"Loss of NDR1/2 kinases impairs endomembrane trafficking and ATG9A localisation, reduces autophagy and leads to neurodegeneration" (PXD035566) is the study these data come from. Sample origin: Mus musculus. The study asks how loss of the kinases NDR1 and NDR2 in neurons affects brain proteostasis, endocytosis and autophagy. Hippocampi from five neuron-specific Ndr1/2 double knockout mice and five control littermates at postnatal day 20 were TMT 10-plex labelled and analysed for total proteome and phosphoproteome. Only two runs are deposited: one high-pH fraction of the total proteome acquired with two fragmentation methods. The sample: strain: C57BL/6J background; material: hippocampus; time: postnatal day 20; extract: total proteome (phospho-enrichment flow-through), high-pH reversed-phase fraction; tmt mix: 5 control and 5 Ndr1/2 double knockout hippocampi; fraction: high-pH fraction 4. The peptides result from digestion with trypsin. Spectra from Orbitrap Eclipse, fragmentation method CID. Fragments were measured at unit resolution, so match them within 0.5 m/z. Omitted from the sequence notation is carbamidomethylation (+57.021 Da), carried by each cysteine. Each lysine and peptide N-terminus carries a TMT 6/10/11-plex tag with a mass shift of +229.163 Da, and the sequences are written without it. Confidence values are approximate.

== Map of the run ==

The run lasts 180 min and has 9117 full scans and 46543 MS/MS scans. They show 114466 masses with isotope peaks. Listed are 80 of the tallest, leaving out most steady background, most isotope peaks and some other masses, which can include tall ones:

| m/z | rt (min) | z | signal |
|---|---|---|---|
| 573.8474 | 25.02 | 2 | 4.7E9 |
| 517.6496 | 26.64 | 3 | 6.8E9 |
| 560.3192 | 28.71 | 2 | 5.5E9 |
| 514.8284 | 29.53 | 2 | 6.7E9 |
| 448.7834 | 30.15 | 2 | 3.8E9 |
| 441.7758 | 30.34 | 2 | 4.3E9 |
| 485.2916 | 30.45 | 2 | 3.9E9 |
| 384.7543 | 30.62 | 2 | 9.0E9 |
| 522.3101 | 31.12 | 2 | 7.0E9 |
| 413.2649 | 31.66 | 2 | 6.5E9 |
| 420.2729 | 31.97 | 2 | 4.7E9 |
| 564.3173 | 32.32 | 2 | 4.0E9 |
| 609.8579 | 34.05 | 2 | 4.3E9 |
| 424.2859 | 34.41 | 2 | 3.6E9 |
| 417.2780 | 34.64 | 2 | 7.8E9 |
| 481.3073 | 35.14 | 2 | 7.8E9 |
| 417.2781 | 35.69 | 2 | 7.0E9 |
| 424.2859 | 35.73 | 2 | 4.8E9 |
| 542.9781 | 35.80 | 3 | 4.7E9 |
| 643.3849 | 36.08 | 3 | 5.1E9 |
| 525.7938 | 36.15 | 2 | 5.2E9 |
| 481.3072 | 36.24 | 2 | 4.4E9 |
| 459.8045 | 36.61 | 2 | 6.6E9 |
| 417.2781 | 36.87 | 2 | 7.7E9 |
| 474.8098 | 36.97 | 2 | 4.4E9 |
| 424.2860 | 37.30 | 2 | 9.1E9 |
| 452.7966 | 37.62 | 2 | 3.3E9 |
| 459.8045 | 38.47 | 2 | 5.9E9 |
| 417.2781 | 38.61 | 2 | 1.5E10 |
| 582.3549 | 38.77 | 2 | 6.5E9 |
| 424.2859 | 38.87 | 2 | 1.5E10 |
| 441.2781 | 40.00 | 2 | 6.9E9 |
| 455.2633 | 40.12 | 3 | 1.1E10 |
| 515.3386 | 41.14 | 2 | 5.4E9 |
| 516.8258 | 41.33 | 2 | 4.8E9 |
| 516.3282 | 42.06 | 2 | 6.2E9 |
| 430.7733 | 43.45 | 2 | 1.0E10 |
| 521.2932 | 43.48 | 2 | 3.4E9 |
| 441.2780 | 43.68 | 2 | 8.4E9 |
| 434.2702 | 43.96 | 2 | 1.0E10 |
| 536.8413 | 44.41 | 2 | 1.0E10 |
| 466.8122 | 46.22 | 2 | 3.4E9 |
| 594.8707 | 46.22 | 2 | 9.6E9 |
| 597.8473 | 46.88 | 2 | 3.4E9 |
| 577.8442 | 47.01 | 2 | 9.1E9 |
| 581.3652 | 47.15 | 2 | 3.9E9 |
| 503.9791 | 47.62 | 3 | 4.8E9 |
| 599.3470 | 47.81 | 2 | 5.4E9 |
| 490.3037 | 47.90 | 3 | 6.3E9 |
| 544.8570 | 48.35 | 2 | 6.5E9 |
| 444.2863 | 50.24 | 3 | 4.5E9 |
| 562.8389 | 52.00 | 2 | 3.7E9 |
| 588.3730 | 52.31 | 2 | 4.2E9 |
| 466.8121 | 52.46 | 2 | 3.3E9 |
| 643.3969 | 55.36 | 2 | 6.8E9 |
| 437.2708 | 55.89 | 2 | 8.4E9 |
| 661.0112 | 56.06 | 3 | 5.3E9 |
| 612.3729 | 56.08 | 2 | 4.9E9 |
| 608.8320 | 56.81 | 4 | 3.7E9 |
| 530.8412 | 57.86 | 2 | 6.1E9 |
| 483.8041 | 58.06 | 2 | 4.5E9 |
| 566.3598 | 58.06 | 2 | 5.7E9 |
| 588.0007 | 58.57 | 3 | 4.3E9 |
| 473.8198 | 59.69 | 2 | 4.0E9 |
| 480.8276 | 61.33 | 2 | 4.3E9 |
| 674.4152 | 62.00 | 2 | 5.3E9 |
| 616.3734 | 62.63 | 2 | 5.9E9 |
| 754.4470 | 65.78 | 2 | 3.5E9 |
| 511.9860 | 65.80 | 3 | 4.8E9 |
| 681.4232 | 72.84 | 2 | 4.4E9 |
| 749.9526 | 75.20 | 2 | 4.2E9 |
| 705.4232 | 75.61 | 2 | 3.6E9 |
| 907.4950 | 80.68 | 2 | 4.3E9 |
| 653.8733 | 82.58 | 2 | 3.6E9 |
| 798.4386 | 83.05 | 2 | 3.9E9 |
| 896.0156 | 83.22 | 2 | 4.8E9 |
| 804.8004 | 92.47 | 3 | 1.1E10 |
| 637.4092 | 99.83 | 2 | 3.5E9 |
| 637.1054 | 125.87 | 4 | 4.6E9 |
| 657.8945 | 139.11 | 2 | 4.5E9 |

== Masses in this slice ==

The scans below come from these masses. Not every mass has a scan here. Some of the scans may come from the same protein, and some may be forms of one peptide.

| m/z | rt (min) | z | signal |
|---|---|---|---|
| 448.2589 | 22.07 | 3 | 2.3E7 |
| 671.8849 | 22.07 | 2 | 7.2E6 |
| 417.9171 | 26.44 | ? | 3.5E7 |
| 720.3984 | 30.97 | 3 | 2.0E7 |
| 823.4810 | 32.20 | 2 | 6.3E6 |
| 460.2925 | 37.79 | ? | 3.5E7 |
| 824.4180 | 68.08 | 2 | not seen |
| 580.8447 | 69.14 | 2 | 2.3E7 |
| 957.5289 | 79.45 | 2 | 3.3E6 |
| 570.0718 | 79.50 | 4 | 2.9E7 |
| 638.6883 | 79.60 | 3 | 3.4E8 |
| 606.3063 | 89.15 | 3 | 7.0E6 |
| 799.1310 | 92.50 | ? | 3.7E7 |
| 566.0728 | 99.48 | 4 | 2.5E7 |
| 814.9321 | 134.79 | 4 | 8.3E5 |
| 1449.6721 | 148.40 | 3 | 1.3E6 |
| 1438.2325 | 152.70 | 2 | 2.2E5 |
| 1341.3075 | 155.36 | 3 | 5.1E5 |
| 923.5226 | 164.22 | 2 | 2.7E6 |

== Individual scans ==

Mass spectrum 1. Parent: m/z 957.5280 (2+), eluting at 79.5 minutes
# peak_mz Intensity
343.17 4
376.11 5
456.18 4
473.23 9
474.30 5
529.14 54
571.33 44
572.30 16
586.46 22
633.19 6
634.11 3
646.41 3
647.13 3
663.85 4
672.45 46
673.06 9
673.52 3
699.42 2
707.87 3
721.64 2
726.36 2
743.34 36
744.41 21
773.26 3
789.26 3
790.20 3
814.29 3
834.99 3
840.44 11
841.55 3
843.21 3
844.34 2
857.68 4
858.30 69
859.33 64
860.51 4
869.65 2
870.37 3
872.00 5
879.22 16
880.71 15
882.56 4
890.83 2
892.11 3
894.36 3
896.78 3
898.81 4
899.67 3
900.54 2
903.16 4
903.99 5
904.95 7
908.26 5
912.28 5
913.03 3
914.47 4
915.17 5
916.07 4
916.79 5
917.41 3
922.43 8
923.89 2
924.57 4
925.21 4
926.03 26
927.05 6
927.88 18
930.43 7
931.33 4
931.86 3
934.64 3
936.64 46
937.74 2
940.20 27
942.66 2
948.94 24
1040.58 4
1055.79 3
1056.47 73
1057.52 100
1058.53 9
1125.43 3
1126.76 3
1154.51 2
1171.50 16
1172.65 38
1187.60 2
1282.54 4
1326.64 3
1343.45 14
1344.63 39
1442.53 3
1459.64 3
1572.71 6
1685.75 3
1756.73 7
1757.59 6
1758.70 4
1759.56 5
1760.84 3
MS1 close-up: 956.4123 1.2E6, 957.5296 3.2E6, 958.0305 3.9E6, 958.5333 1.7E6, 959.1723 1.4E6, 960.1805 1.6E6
Match: LLDGDDGPLRCPK, secure
Peak assignments:
343.17 b1
376.11 y1
473.23 y2
529.14 y7²⁺
571.33 b3
572.30 b3 iso1
586.46 y8²⁺
633.19 y3
672.45 y10²⁺
743.34 b5
744.41 b5 iso1
789.26 y4
840.44 b6-H2O
841.55 b6-H2O iso1
858.30 b6
1056.47 y7
1125.43 b9
1154.51 y8-NH3
1171.50 y8
1326.64 y10-NH3
1343.45 y10

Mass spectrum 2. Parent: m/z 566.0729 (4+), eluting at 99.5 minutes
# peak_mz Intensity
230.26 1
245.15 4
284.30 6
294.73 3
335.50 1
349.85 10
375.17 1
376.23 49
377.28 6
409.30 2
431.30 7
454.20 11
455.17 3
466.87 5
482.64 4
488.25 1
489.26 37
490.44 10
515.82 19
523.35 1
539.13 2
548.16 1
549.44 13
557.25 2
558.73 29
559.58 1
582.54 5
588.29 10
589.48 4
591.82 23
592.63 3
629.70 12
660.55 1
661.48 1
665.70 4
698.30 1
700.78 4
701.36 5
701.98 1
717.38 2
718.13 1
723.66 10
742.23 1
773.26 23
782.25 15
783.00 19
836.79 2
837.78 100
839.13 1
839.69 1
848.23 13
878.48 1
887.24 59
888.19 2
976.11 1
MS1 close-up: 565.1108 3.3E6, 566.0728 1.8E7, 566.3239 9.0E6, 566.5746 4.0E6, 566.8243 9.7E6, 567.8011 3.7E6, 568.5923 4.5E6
Match: SHLMYAVREEVEVLK, secure
Peak assignments:
245.15 y2²⁺
284.30 b3²⁺
294.73 y3²⁺
349.85 b4²⁺
376.23 y1
377.28 y1 iso1
431.30 b5²⁺
454.20 b2
455.17 b2 iso1
466.87 b6²⁺
489.26 y2
490.44 y2 iso1
558.73 b12³⁺
588.29 y3
589.48 y3 iso1
591.82 b13³⁺
629.70 b14³⁺
665.70 y9²⁺
700.78 y10²⁺
717.38 y4
723.66 b10²⁺
773.26 b11²⁺ or y11-H2O²⁺
782.25 y11²⁺
837.78 b12²⁺
848.23 y12²⁺
887.24 b13²⁺

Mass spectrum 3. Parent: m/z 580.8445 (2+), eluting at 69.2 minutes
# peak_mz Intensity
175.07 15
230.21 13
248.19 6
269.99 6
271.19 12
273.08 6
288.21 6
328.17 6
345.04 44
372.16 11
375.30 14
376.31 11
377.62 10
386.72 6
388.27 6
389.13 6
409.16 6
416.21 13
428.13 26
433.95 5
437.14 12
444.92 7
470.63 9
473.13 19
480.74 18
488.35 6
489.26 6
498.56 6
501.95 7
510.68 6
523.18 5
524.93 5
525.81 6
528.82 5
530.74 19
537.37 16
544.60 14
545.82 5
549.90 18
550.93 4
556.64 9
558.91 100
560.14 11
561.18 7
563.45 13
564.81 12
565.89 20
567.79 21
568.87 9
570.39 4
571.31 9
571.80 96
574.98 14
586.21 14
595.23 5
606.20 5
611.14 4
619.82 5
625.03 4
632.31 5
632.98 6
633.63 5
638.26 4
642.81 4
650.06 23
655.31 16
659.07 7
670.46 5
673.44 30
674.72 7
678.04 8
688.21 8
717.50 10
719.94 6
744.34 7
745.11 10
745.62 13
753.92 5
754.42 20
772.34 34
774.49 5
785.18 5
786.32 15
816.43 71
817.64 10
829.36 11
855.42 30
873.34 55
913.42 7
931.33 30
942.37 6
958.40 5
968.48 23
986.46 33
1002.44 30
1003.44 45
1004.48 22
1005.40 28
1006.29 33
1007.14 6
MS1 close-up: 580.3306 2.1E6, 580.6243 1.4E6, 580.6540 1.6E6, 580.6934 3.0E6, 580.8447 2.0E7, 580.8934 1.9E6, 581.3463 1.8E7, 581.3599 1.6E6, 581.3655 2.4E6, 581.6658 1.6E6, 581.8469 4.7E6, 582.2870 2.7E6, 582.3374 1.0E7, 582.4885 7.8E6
Match: DAGLSVTLR, secure
Peak assignments:
175.07 y1
345.04 b1
372.16 y3-NH3
389.13 y3
416.21 b2
473.13 b3
488.35 y4
571.80 precursor-H2O²⁺
586.21 b4
655.31 b5-H2O
688.21 y6
744.34 a6
754.42 b6-H2O
772.34 b6
816.43 y8
855.42 b7-H2O
873.34 b7
968.48 b8-H2O
986.46 b8

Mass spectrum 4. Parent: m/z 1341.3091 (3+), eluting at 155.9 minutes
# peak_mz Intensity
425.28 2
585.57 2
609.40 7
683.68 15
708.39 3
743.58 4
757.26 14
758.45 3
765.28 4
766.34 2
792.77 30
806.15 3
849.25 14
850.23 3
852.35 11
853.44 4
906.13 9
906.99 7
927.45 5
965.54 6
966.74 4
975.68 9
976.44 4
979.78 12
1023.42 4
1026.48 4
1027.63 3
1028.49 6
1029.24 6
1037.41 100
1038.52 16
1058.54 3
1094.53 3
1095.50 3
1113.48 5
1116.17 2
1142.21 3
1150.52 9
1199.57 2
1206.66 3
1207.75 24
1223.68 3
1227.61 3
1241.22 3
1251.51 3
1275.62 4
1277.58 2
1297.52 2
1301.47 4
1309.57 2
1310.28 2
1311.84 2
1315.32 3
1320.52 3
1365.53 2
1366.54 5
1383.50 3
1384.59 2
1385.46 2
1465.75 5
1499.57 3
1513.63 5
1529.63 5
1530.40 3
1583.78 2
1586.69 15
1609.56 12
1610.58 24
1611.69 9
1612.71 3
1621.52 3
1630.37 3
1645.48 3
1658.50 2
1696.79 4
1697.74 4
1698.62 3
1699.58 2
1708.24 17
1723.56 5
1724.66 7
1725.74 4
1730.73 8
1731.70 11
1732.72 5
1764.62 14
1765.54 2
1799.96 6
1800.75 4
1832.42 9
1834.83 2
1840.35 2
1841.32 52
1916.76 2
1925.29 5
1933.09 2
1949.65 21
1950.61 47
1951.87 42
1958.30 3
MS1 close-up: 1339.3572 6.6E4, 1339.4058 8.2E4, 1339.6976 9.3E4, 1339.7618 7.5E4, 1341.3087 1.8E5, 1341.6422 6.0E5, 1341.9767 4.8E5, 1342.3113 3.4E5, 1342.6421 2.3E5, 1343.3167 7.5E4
Match: IPPNFEVSHDFAINFDPENPECEEISGVIASYR, secure
Peak assignments:
683.68 b10²⁺
708.39 y6
757.26 b11²⁺ or y13²⁺
765.28 y7
766.34 y7 iso1
792.77 b12²⁺
849.25 b13²⁺
852.35 y8
853.44 y8 iso1
906.13 b14²⁺
927.45 b6
965.54 y9
975.68 y17²⁺
979.78 b15²⁺
1026.48 b7
1027.63 b7 iso1
1037.41 b16²⁺
1094.53 y10
1113.48 b8
1150.52 b18²⁺
1223.68 y11
1383.50 y12
1384.59 y12 iso1
1583.78 b12
1609.56 y14
1696.79 b13
1697.74 b13 iso1
1723.56 y15
1840.35 y32²⁺
1949.65 y17

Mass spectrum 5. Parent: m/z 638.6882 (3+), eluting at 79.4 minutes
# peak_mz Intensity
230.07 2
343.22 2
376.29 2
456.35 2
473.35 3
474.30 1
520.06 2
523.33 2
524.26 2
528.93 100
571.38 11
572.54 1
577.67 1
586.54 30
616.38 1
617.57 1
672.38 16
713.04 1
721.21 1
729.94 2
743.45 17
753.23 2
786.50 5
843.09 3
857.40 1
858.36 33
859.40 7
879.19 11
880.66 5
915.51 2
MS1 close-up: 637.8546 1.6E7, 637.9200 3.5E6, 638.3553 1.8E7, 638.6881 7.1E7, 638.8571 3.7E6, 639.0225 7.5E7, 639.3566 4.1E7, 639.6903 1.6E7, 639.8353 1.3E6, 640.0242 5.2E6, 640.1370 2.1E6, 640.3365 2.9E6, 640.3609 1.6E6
The same neutral mass as scan 1, at another charge and at about the same time. Shared peaks include that scan's b3, b5, b6, y1, y2, y7²⁺, y8²⁺ and y10²⁺.
Match: LLDGDDGPLRCPK, secure
Peak assignments:
376.29 y1
473.35 y2
474.30 y2 iso1
528.93 y7²⁺
571.38 b3
572.54 b3 iso1
586.54 y8²⁺
672.38 y10²⁺
743.45 b5
786.50 y12²⁺
858.36 b6
859.40 b6 iso1
915.51 b7

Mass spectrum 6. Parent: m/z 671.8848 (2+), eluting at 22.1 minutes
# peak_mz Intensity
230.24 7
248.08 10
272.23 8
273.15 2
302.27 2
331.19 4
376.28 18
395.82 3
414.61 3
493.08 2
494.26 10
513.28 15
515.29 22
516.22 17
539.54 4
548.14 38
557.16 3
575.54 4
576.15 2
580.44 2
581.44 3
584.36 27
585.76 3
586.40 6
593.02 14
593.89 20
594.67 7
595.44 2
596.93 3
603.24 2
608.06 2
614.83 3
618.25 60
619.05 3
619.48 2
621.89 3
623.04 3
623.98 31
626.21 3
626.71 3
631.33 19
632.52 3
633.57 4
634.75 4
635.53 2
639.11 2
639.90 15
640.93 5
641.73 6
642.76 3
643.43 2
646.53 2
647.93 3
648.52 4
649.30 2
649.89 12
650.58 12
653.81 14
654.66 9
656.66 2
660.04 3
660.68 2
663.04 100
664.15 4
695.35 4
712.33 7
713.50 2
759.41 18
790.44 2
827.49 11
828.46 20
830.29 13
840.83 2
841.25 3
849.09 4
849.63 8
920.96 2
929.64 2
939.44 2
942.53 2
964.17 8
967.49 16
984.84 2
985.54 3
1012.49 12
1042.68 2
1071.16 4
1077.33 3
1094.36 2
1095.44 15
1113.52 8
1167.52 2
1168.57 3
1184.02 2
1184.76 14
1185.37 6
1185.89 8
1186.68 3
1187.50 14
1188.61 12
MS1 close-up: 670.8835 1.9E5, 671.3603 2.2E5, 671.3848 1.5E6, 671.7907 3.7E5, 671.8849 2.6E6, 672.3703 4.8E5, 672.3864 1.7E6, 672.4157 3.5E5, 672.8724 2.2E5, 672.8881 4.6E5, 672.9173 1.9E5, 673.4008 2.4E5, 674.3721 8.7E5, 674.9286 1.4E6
Match: TYHQAHK, secure
Peak assignments:
331.19 b1
376.28 y1
494.26 b2
513.28 y2
584.36 y3
631.33 b3
632.52 b3 iso1
663.04 precursor-H2O²⁺
695.35 y4-NH3
712.33 y4
713.50 y4 iso1
759.41 b4
830.29 b5
967.49 b6
1012.49 y6

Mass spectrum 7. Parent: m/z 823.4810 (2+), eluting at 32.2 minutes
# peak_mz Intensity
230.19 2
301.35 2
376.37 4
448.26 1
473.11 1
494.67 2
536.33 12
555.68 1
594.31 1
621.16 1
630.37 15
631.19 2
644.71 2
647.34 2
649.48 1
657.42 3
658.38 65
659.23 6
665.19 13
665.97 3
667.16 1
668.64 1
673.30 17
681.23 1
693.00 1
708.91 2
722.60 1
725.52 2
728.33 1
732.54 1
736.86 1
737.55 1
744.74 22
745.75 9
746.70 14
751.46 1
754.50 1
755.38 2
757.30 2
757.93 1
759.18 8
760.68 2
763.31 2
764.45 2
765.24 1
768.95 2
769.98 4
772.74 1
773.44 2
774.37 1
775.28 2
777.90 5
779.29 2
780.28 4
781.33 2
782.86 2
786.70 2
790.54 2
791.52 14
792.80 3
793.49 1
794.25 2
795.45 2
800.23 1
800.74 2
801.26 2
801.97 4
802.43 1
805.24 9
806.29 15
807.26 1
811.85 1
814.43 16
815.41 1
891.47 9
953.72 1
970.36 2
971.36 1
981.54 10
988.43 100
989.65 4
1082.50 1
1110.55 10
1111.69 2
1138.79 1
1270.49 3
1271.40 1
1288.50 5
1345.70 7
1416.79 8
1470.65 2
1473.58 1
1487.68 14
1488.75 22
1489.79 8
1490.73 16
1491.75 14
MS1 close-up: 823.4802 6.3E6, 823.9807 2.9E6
Match: AKPPEECK, secure
Peak assignments:
376.37 y1
536.33 y2
630.37 a2
647.34 y3-H2O
658.38 b2
659.23 b2 iso1
665.19 y3
673.30 y7²⁺
755.38 b3
794.25 y4
814.43 precursor-H2O²⁺
891.47 y5
981.54 b5
988.43 y6
1110.55 b6
1111.69 b6 iso1
1270.49 b7
1271.40 b7 iso1
1345.70 y7

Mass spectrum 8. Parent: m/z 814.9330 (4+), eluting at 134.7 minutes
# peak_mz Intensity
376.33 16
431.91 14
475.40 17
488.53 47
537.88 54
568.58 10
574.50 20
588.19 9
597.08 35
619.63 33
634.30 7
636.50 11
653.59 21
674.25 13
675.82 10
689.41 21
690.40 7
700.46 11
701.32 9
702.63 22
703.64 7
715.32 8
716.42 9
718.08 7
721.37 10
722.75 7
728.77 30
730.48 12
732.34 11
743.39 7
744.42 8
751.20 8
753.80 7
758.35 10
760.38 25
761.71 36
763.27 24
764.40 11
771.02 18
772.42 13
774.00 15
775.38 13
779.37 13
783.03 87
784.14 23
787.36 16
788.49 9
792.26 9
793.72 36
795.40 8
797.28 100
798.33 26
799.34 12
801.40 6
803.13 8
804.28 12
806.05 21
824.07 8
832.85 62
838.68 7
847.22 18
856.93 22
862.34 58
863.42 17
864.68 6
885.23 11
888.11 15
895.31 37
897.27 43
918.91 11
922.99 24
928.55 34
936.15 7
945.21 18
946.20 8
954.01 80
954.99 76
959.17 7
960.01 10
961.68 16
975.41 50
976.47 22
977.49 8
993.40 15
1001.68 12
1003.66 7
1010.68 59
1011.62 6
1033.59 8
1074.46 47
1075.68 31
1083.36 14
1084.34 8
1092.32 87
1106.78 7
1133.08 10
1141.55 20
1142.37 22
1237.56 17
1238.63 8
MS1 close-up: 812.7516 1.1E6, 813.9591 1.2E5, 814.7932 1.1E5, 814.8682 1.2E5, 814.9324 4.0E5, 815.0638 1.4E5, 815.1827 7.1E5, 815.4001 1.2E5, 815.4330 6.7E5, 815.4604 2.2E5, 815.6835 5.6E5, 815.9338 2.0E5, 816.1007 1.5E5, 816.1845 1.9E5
Match: METGDVIVYINEVCVLGHTHADVVK, secure
Peak assignments:
376.33 y1
475.40 y2
689.41 y4
690.40 y4 iso1
743.39 y5-NH3
760.38 y5
761.71 y18³⁺
763.27 b5
764.40 b5 iso1
783.03 y12²⁺
797.28 b12²⁺
832.85 y13²⁺
862.34 b6
863.42 b6 iso1
895.31 b22³⁺
897.27 y14²⁺ or y6
954.01 y15²⁺
975.41 b7
1010.68 y16²⁺
1074.46 b8
1092.32 y17²⁺
1141.55 y18²⁺
1237.56 b9
1238.63 b9 iso1

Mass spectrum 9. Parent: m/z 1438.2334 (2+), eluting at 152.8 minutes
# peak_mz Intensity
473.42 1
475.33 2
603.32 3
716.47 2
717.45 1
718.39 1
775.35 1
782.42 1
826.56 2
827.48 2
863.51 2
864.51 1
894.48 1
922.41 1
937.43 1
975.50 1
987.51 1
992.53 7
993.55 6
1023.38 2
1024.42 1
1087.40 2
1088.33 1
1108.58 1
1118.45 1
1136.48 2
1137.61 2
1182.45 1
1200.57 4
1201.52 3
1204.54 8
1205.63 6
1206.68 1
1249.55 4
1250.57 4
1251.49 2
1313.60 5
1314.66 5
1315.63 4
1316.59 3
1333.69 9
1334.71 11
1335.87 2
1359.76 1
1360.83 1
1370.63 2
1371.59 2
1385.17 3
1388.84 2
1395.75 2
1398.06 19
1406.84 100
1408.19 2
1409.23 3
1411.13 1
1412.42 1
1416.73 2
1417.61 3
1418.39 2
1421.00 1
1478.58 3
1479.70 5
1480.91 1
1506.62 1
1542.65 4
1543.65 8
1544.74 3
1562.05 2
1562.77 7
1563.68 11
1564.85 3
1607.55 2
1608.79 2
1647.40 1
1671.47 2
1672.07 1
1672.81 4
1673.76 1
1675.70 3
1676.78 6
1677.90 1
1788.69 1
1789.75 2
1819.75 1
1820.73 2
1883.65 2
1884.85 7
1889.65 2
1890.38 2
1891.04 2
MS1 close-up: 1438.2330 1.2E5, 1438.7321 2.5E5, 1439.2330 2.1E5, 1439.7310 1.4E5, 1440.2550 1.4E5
Match: SNM[Oxidation]GFGFTIIGGDEPDEFLQVK, secure
Peak assignments:
603.32 y3
992.53 y6
993.55 y6 iso1
1200.57 b9
1201.52 b9 iso1
1204.54 y8
1205.63 y8 iso1
1313.60 b10
1314.66 b10 iso1
1333.69 y9
1370.63 b11
1371.59 b11 iso1
1542.65 b13
1562.77 y12
1675.70 y13

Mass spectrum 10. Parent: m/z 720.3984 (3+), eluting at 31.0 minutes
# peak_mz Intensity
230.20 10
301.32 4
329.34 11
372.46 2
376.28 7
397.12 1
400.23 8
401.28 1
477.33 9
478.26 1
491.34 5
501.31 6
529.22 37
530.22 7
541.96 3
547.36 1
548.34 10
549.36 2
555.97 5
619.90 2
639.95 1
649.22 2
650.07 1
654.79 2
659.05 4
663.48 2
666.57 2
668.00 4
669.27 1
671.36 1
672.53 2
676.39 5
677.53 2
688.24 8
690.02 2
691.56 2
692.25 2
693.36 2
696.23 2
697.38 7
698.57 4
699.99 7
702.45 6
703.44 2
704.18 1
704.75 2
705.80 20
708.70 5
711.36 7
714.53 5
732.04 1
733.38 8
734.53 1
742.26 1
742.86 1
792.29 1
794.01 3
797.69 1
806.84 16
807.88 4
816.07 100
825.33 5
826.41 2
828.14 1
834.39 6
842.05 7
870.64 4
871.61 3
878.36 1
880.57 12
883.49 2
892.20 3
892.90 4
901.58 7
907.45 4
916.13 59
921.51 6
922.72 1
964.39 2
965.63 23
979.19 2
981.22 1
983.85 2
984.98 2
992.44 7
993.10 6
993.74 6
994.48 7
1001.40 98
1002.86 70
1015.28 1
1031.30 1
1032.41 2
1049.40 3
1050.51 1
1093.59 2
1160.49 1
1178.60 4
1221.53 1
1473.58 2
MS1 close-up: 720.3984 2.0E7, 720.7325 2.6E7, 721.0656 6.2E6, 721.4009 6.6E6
Match: VAEPAQREQSTGQATK, secure
Peak assignments:
230.20 y2-H2O²⁺
329.34 b1
376.28 y1
400.23 b2
401.28 b2 iso1
477.33 y2
478.26 y2 iso1
491.34 b7²⁺
501.31 a3
529.22 b3
530.22 b3 iso1
548.34 y3
549.36 y3 iso1
555.97 b8²⁺
619.90 b9²⁺
663.48 b10²⁺
668.00 y10²⁺
676.39 y4
677.53 y4 iso1
697.38 b5
698.57 b5 iso1
705.80 b11-NH3²⁺
733.38 y5
734.53 y5 iso1
806.84 b13²⁺ or y13-H2O²⁺
816.07 y13²⁺
825.33 b6
826.41 b6 iso1
834.39 y6
842.05 b14²⁺
880.57 y14²⁺
883.49 b15-H2O²⁺
916.13 y15²⁺
921.51 y7
1093.59 b8-NH3
1178.60 y9

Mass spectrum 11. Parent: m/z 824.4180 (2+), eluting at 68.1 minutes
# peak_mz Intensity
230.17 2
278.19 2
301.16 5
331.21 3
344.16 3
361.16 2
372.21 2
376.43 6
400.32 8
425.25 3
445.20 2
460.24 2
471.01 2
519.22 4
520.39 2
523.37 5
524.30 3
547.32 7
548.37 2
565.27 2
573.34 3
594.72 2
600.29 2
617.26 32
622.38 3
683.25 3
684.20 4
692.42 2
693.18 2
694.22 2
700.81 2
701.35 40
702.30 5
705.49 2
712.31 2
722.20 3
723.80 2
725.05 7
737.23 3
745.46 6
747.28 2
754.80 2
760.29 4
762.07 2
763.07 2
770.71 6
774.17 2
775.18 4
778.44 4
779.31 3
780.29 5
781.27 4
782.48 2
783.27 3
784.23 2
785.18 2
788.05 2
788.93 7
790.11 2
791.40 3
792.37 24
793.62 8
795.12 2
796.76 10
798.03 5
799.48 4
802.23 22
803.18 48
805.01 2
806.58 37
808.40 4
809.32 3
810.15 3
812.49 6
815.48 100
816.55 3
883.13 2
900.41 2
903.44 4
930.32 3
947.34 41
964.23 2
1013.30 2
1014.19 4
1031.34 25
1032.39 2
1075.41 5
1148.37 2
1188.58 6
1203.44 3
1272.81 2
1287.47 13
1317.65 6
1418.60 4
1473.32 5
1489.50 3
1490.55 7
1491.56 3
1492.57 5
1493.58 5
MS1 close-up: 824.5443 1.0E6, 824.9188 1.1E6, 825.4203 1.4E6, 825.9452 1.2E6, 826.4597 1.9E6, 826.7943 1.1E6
Match: TNGDQSDQLVWR, secure
Peak assignments:
331.21 b1
344.16 y2-NH3
361.16 y2
460.24 y3
573.34 y4
617.26 b4
701.35 y5
702.30 y5 iso1
745.46 b5
815.48 precursor-H2O²⁺
903.44 y7
930.32 b7-NH3
947.34 b7
1031.34 y8
1032.39 y8 iso1
1075.41 b8
1188.58 b9
1203.44 y10
1287.47 b10
1317.65 y11

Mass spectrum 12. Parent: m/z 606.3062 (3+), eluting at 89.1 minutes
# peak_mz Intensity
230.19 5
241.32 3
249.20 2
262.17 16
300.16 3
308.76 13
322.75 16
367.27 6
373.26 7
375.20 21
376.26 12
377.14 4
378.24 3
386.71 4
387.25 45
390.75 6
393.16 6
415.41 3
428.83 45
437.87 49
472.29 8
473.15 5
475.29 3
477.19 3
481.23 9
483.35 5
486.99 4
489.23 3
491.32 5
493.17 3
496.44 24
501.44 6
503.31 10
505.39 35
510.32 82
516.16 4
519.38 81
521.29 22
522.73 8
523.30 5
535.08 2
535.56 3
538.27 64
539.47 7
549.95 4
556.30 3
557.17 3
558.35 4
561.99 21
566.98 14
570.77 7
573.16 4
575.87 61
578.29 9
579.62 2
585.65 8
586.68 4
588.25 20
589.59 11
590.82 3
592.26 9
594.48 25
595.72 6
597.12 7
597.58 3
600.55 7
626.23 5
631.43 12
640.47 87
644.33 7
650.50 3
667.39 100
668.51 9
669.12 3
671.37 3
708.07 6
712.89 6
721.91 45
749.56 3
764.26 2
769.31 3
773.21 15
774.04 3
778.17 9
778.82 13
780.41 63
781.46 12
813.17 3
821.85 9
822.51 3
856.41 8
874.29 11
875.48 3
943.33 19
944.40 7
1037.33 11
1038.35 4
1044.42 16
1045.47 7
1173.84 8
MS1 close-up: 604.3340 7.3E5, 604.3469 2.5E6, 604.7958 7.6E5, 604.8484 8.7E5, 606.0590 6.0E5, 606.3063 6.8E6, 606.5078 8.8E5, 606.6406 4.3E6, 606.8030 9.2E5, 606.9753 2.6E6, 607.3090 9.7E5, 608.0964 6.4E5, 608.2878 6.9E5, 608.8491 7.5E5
Match: HNYETYLEYISR, secure
Peak assignments:
262.17 y2
322.75 b3²⁺
367.27 b1
375.20 y3
387.25 b4²⁺
390.75 y6²⁺
437.87 b5²⁺
472.29 y7²⁺
481.23 b2
510.32 b6-H2O²⁺
519.38 b6²⁺
521.29 y4-NH3
522.73 y8²⁺
538.27 y4
539.47 y4 iso1
566.98 b7-H2O²⁺
575.87 b7²⁺
578.29 y9-H2O²⁺
631.43 b8-H2O²⁺
640.47 b8²⁺
644.33 b3
667.39 y5
668.51 y5 iso1
721.91 b9²⁺
773.21 b4
774.04 b4 iso1
778.82 b10²⁺
780.41 y6
781.46 y6 iso1
821.85 b11²⁺
856.41 b5-H2O
874.29 b5
875.48 b5 iso1
943.33 y7
944.40 y7 iso1
1037.33 b6
1038.35 b6 iso1
1044.42 y8
1045.47 y8 iso1

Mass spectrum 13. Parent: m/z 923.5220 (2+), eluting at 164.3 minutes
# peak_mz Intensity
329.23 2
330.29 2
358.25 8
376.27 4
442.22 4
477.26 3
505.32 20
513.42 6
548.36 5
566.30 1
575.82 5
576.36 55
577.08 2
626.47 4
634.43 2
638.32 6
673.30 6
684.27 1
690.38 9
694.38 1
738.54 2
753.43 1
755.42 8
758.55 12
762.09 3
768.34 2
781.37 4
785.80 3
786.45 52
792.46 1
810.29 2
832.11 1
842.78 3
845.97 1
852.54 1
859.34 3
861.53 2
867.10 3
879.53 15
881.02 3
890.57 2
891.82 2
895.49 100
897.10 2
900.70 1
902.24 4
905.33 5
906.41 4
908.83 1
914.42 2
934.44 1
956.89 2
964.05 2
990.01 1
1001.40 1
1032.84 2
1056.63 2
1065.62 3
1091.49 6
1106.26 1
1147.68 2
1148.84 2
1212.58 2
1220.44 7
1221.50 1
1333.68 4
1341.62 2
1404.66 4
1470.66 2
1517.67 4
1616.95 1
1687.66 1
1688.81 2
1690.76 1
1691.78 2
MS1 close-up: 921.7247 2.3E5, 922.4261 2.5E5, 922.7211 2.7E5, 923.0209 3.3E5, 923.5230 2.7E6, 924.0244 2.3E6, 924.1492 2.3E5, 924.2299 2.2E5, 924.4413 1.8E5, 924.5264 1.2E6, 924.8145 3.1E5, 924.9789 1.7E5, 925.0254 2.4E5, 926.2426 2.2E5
Match: VLAIEYFFEEK, secure
Peak assignments:
329.23 b1
358.25 y1-H2O
376.27 y1
442.22 b2
505.32 y2
513.42 b3
626.47 b4
755.42 b5
781.37 y4
890.57 a6
914.42 precursor-H2O²⁺
1065.62 b7
1091.49 y6
1220.44 y7
1221.50 y7 iso1
1333.68 y8
1341.62 b9
1404.66 y9
1517.67 y10

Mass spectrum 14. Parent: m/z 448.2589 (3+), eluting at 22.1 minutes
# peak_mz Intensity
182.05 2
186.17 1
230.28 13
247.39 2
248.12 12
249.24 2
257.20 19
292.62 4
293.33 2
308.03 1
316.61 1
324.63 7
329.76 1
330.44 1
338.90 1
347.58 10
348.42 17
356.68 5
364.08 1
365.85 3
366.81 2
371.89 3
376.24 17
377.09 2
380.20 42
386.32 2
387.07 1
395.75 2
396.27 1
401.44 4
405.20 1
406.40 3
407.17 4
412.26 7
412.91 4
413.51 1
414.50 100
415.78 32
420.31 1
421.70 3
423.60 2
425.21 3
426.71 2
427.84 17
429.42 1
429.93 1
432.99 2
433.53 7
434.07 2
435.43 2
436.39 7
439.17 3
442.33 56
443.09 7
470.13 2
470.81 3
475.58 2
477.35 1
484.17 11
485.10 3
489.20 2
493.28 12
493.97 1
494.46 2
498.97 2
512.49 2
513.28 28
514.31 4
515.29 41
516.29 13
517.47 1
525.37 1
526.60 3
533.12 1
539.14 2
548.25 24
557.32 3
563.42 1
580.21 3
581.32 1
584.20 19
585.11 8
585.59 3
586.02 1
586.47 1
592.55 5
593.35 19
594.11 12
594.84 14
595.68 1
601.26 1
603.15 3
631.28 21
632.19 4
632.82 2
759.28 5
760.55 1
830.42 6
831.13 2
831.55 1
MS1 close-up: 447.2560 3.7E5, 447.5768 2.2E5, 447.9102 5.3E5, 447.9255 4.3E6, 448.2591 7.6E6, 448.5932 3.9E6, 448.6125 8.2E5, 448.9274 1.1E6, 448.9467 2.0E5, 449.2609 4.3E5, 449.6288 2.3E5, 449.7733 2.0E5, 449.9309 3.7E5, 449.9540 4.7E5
Same neutral mass as scan 6, in a different charge state and at about the same time. Recurring here: that scan's b3, b4, b5, y1, y2 and y3.
Match: TYHQAHK, secure
Peak assignments:
257.20 y2²⁺
356.68 y4²⁺
376.24 y1
377.09 y1 iso1
380.20 b4²⁺
415.78 b5²⁺
425.21 y5²⁺
442.33 precursor-H2O³⁺
484.17 b6²⁺
513.28 y2
514.31 y2 iso1
584.20 y3
585.11 y3 iso1
631.28 b3
632.19 b3 iso1
759.28 b4
830.42 b5

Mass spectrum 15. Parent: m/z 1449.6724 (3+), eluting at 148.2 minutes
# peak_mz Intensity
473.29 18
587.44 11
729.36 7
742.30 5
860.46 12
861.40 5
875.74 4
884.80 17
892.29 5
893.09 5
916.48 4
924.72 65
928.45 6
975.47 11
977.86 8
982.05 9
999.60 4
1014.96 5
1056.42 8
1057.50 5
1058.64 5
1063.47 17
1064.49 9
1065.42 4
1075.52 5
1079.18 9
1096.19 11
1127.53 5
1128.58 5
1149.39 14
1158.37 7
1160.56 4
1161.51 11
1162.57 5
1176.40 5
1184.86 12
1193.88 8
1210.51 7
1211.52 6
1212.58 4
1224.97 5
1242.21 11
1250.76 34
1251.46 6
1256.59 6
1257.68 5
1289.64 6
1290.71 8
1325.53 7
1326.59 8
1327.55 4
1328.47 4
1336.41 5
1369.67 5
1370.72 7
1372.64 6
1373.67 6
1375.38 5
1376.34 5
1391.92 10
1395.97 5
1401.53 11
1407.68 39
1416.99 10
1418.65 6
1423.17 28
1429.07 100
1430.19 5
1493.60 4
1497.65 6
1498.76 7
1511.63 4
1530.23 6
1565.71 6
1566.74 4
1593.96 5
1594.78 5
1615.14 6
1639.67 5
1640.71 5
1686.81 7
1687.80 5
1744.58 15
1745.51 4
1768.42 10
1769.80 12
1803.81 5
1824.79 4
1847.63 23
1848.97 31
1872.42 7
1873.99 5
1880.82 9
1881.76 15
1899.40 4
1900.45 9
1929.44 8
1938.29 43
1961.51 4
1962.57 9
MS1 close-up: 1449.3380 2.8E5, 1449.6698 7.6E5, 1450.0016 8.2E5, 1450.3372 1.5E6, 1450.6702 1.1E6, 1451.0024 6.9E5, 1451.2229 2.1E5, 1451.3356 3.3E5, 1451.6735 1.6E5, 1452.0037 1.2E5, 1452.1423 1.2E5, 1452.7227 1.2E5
Match: HDFIGEFTSTFQEMQEGTANPGQEM[Oxidation]QWDCINPK, probable
Peak assignments:
473.29 y2
587.44 y3
742.30 b4
860.46 y5
861.40 y5 iso1
884.80 b13²⁺
924.72 y13²⁺
928.45 b6
975.47 y6
1075.52 b7
1079.18 b16²⁺
1096.19 y17²⁺
1149.39 b18-H2O²⁺ or b18-NH3²⁺
1160.56 y18²⁺
1161.51 y7
1162.57 y7 iso1
1193.88 b19²⁺
1250.76 b20²⁺
1289.64 y8
1391.92 b23²⁺
1493.60 b11-H2O
1511.63 b11
1565.71 y10
1566.74 y10 iso1
1639.67 b12
1640.71 b12 iso1
1686.81 b27²⁺
1744.58 b28²⁺
1880.82 b30²⁺
1881.76 b14-H2O
1938.29 b31²⁺

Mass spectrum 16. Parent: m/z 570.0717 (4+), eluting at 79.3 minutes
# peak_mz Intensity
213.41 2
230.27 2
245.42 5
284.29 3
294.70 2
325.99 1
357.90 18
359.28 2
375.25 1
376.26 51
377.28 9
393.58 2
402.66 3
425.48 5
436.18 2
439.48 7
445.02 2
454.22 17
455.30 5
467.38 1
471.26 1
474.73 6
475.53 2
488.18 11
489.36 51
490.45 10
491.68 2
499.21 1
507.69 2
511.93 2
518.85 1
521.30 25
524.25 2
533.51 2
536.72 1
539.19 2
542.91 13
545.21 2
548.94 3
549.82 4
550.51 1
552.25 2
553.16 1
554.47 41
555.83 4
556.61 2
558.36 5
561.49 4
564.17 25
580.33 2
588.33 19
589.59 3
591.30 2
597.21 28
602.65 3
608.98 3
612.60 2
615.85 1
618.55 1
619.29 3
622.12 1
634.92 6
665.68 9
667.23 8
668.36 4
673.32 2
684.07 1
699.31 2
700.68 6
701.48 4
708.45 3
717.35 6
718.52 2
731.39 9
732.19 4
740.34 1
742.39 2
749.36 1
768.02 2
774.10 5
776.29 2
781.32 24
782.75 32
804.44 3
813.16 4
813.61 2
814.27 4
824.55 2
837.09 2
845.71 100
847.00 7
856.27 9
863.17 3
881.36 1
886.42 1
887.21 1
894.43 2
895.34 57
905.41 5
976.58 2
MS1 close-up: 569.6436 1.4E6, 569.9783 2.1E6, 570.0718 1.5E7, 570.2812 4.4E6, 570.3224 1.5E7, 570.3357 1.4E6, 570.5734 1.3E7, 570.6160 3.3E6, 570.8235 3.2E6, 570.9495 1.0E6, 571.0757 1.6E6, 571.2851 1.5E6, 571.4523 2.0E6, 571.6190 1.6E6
Relative to scan 2, the neutral mass is about 16.00 Da heavier. Shared peaks include that scan's b2, y1, y2, y3, y4 and y9²⁺. Shifted by that mass, divided by the ion's charge: scan 2's b4²⁺ to 357.90, b6²⁺ to 474.73, b10²⁺ to 731.39, b12²⁺ to 845.71, b12³⁺ to 564.17.
Match: SHLM[Oxidation]YAVREEVEVLK, secure
Peak assignments:
357.90 b4²⁺
376.26 y1
377.28 y1 iso1
454.22 b2
455.30 b2 iso1
474.73 b6²⁺
488.18 b10³⁺
489.36 y2
490.45 y2 iso1
564.17 b12³⁺
588.33 y3
597.21 b13³⁺
665.68 y9²⁺
717.35 y4
718.52 y4 iso1
731.39 b10²⁺
781.32 b11²⁺
782.75 y11²⁺
845.71 b12²⁺
856.27 y12²⁺
895.34 b13²⁺

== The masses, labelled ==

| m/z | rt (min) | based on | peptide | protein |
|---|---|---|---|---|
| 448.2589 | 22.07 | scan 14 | TYHQAHK | Thyn1 |
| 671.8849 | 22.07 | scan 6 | TYHQAHK | Thyn1 |
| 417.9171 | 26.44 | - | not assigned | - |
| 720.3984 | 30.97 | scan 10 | VAEPAQREQSTGQATK | Cpne6 |
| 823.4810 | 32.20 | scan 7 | AKPPEECK | Magi2 |
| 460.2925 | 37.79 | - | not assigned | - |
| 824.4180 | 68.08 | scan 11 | TNGDQSDQLVWR | Cpne6 |
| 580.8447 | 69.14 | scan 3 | DAGLSVTLR | Magi2 |
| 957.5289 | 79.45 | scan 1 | LLDGDDGPLRCPK | Cpne6 |
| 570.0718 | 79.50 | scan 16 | SHLM[Oxidation]YAVREEVEVLK | Tsc22d1 (or a close relative) |
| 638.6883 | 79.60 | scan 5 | LLDGDDGPLRCPK | Cpne6 |
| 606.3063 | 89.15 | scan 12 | HNYETYLEYISR | Magi2 |
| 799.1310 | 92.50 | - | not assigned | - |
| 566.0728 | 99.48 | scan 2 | SHLMYAVREEVEVLK | Tsc22d1 (or a close relative) |
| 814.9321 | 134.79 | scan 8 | METGDVIVYINEVCVLGHTHADVVK | Magi2 |
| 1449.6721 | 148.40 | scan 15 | HDFIGEFTSTFQEMQEGTANPGQEM[Oxidation]QWDCINPK | Cpne6 |
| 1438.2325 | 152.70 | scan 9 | SNM[Oxidation]GFGFTIIGGDEPDEFLQVK | Magi2 |
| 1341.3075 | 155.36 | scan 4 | IPPNFEVSHDFAINFDPENPECEEISGVIASYR | Cpne6 |
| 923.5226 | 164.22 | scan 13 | VLAIEYFFEEK | Cpne6 |

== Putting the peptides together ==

- Scans 1, 4, 5, 10, 11, 13 and 15: 6 peptides of Copine-6 (Cpne6, Q9Z140). These scans cover residues 74-84, 181-192, 236-268, 366-398, 419-434 and 481-493 of its 557 residues.
- Scans 3, 7, 8, 9 and 12: 5 peptides of Membrane-associated guanylate kinase, WW and PDZ domain-containing protein 2 (Magi2, Q9WVQ1). These scans cover residues 338-345, 431-452, 466-490, 541-552 and 996-1004 of its 1275 residues.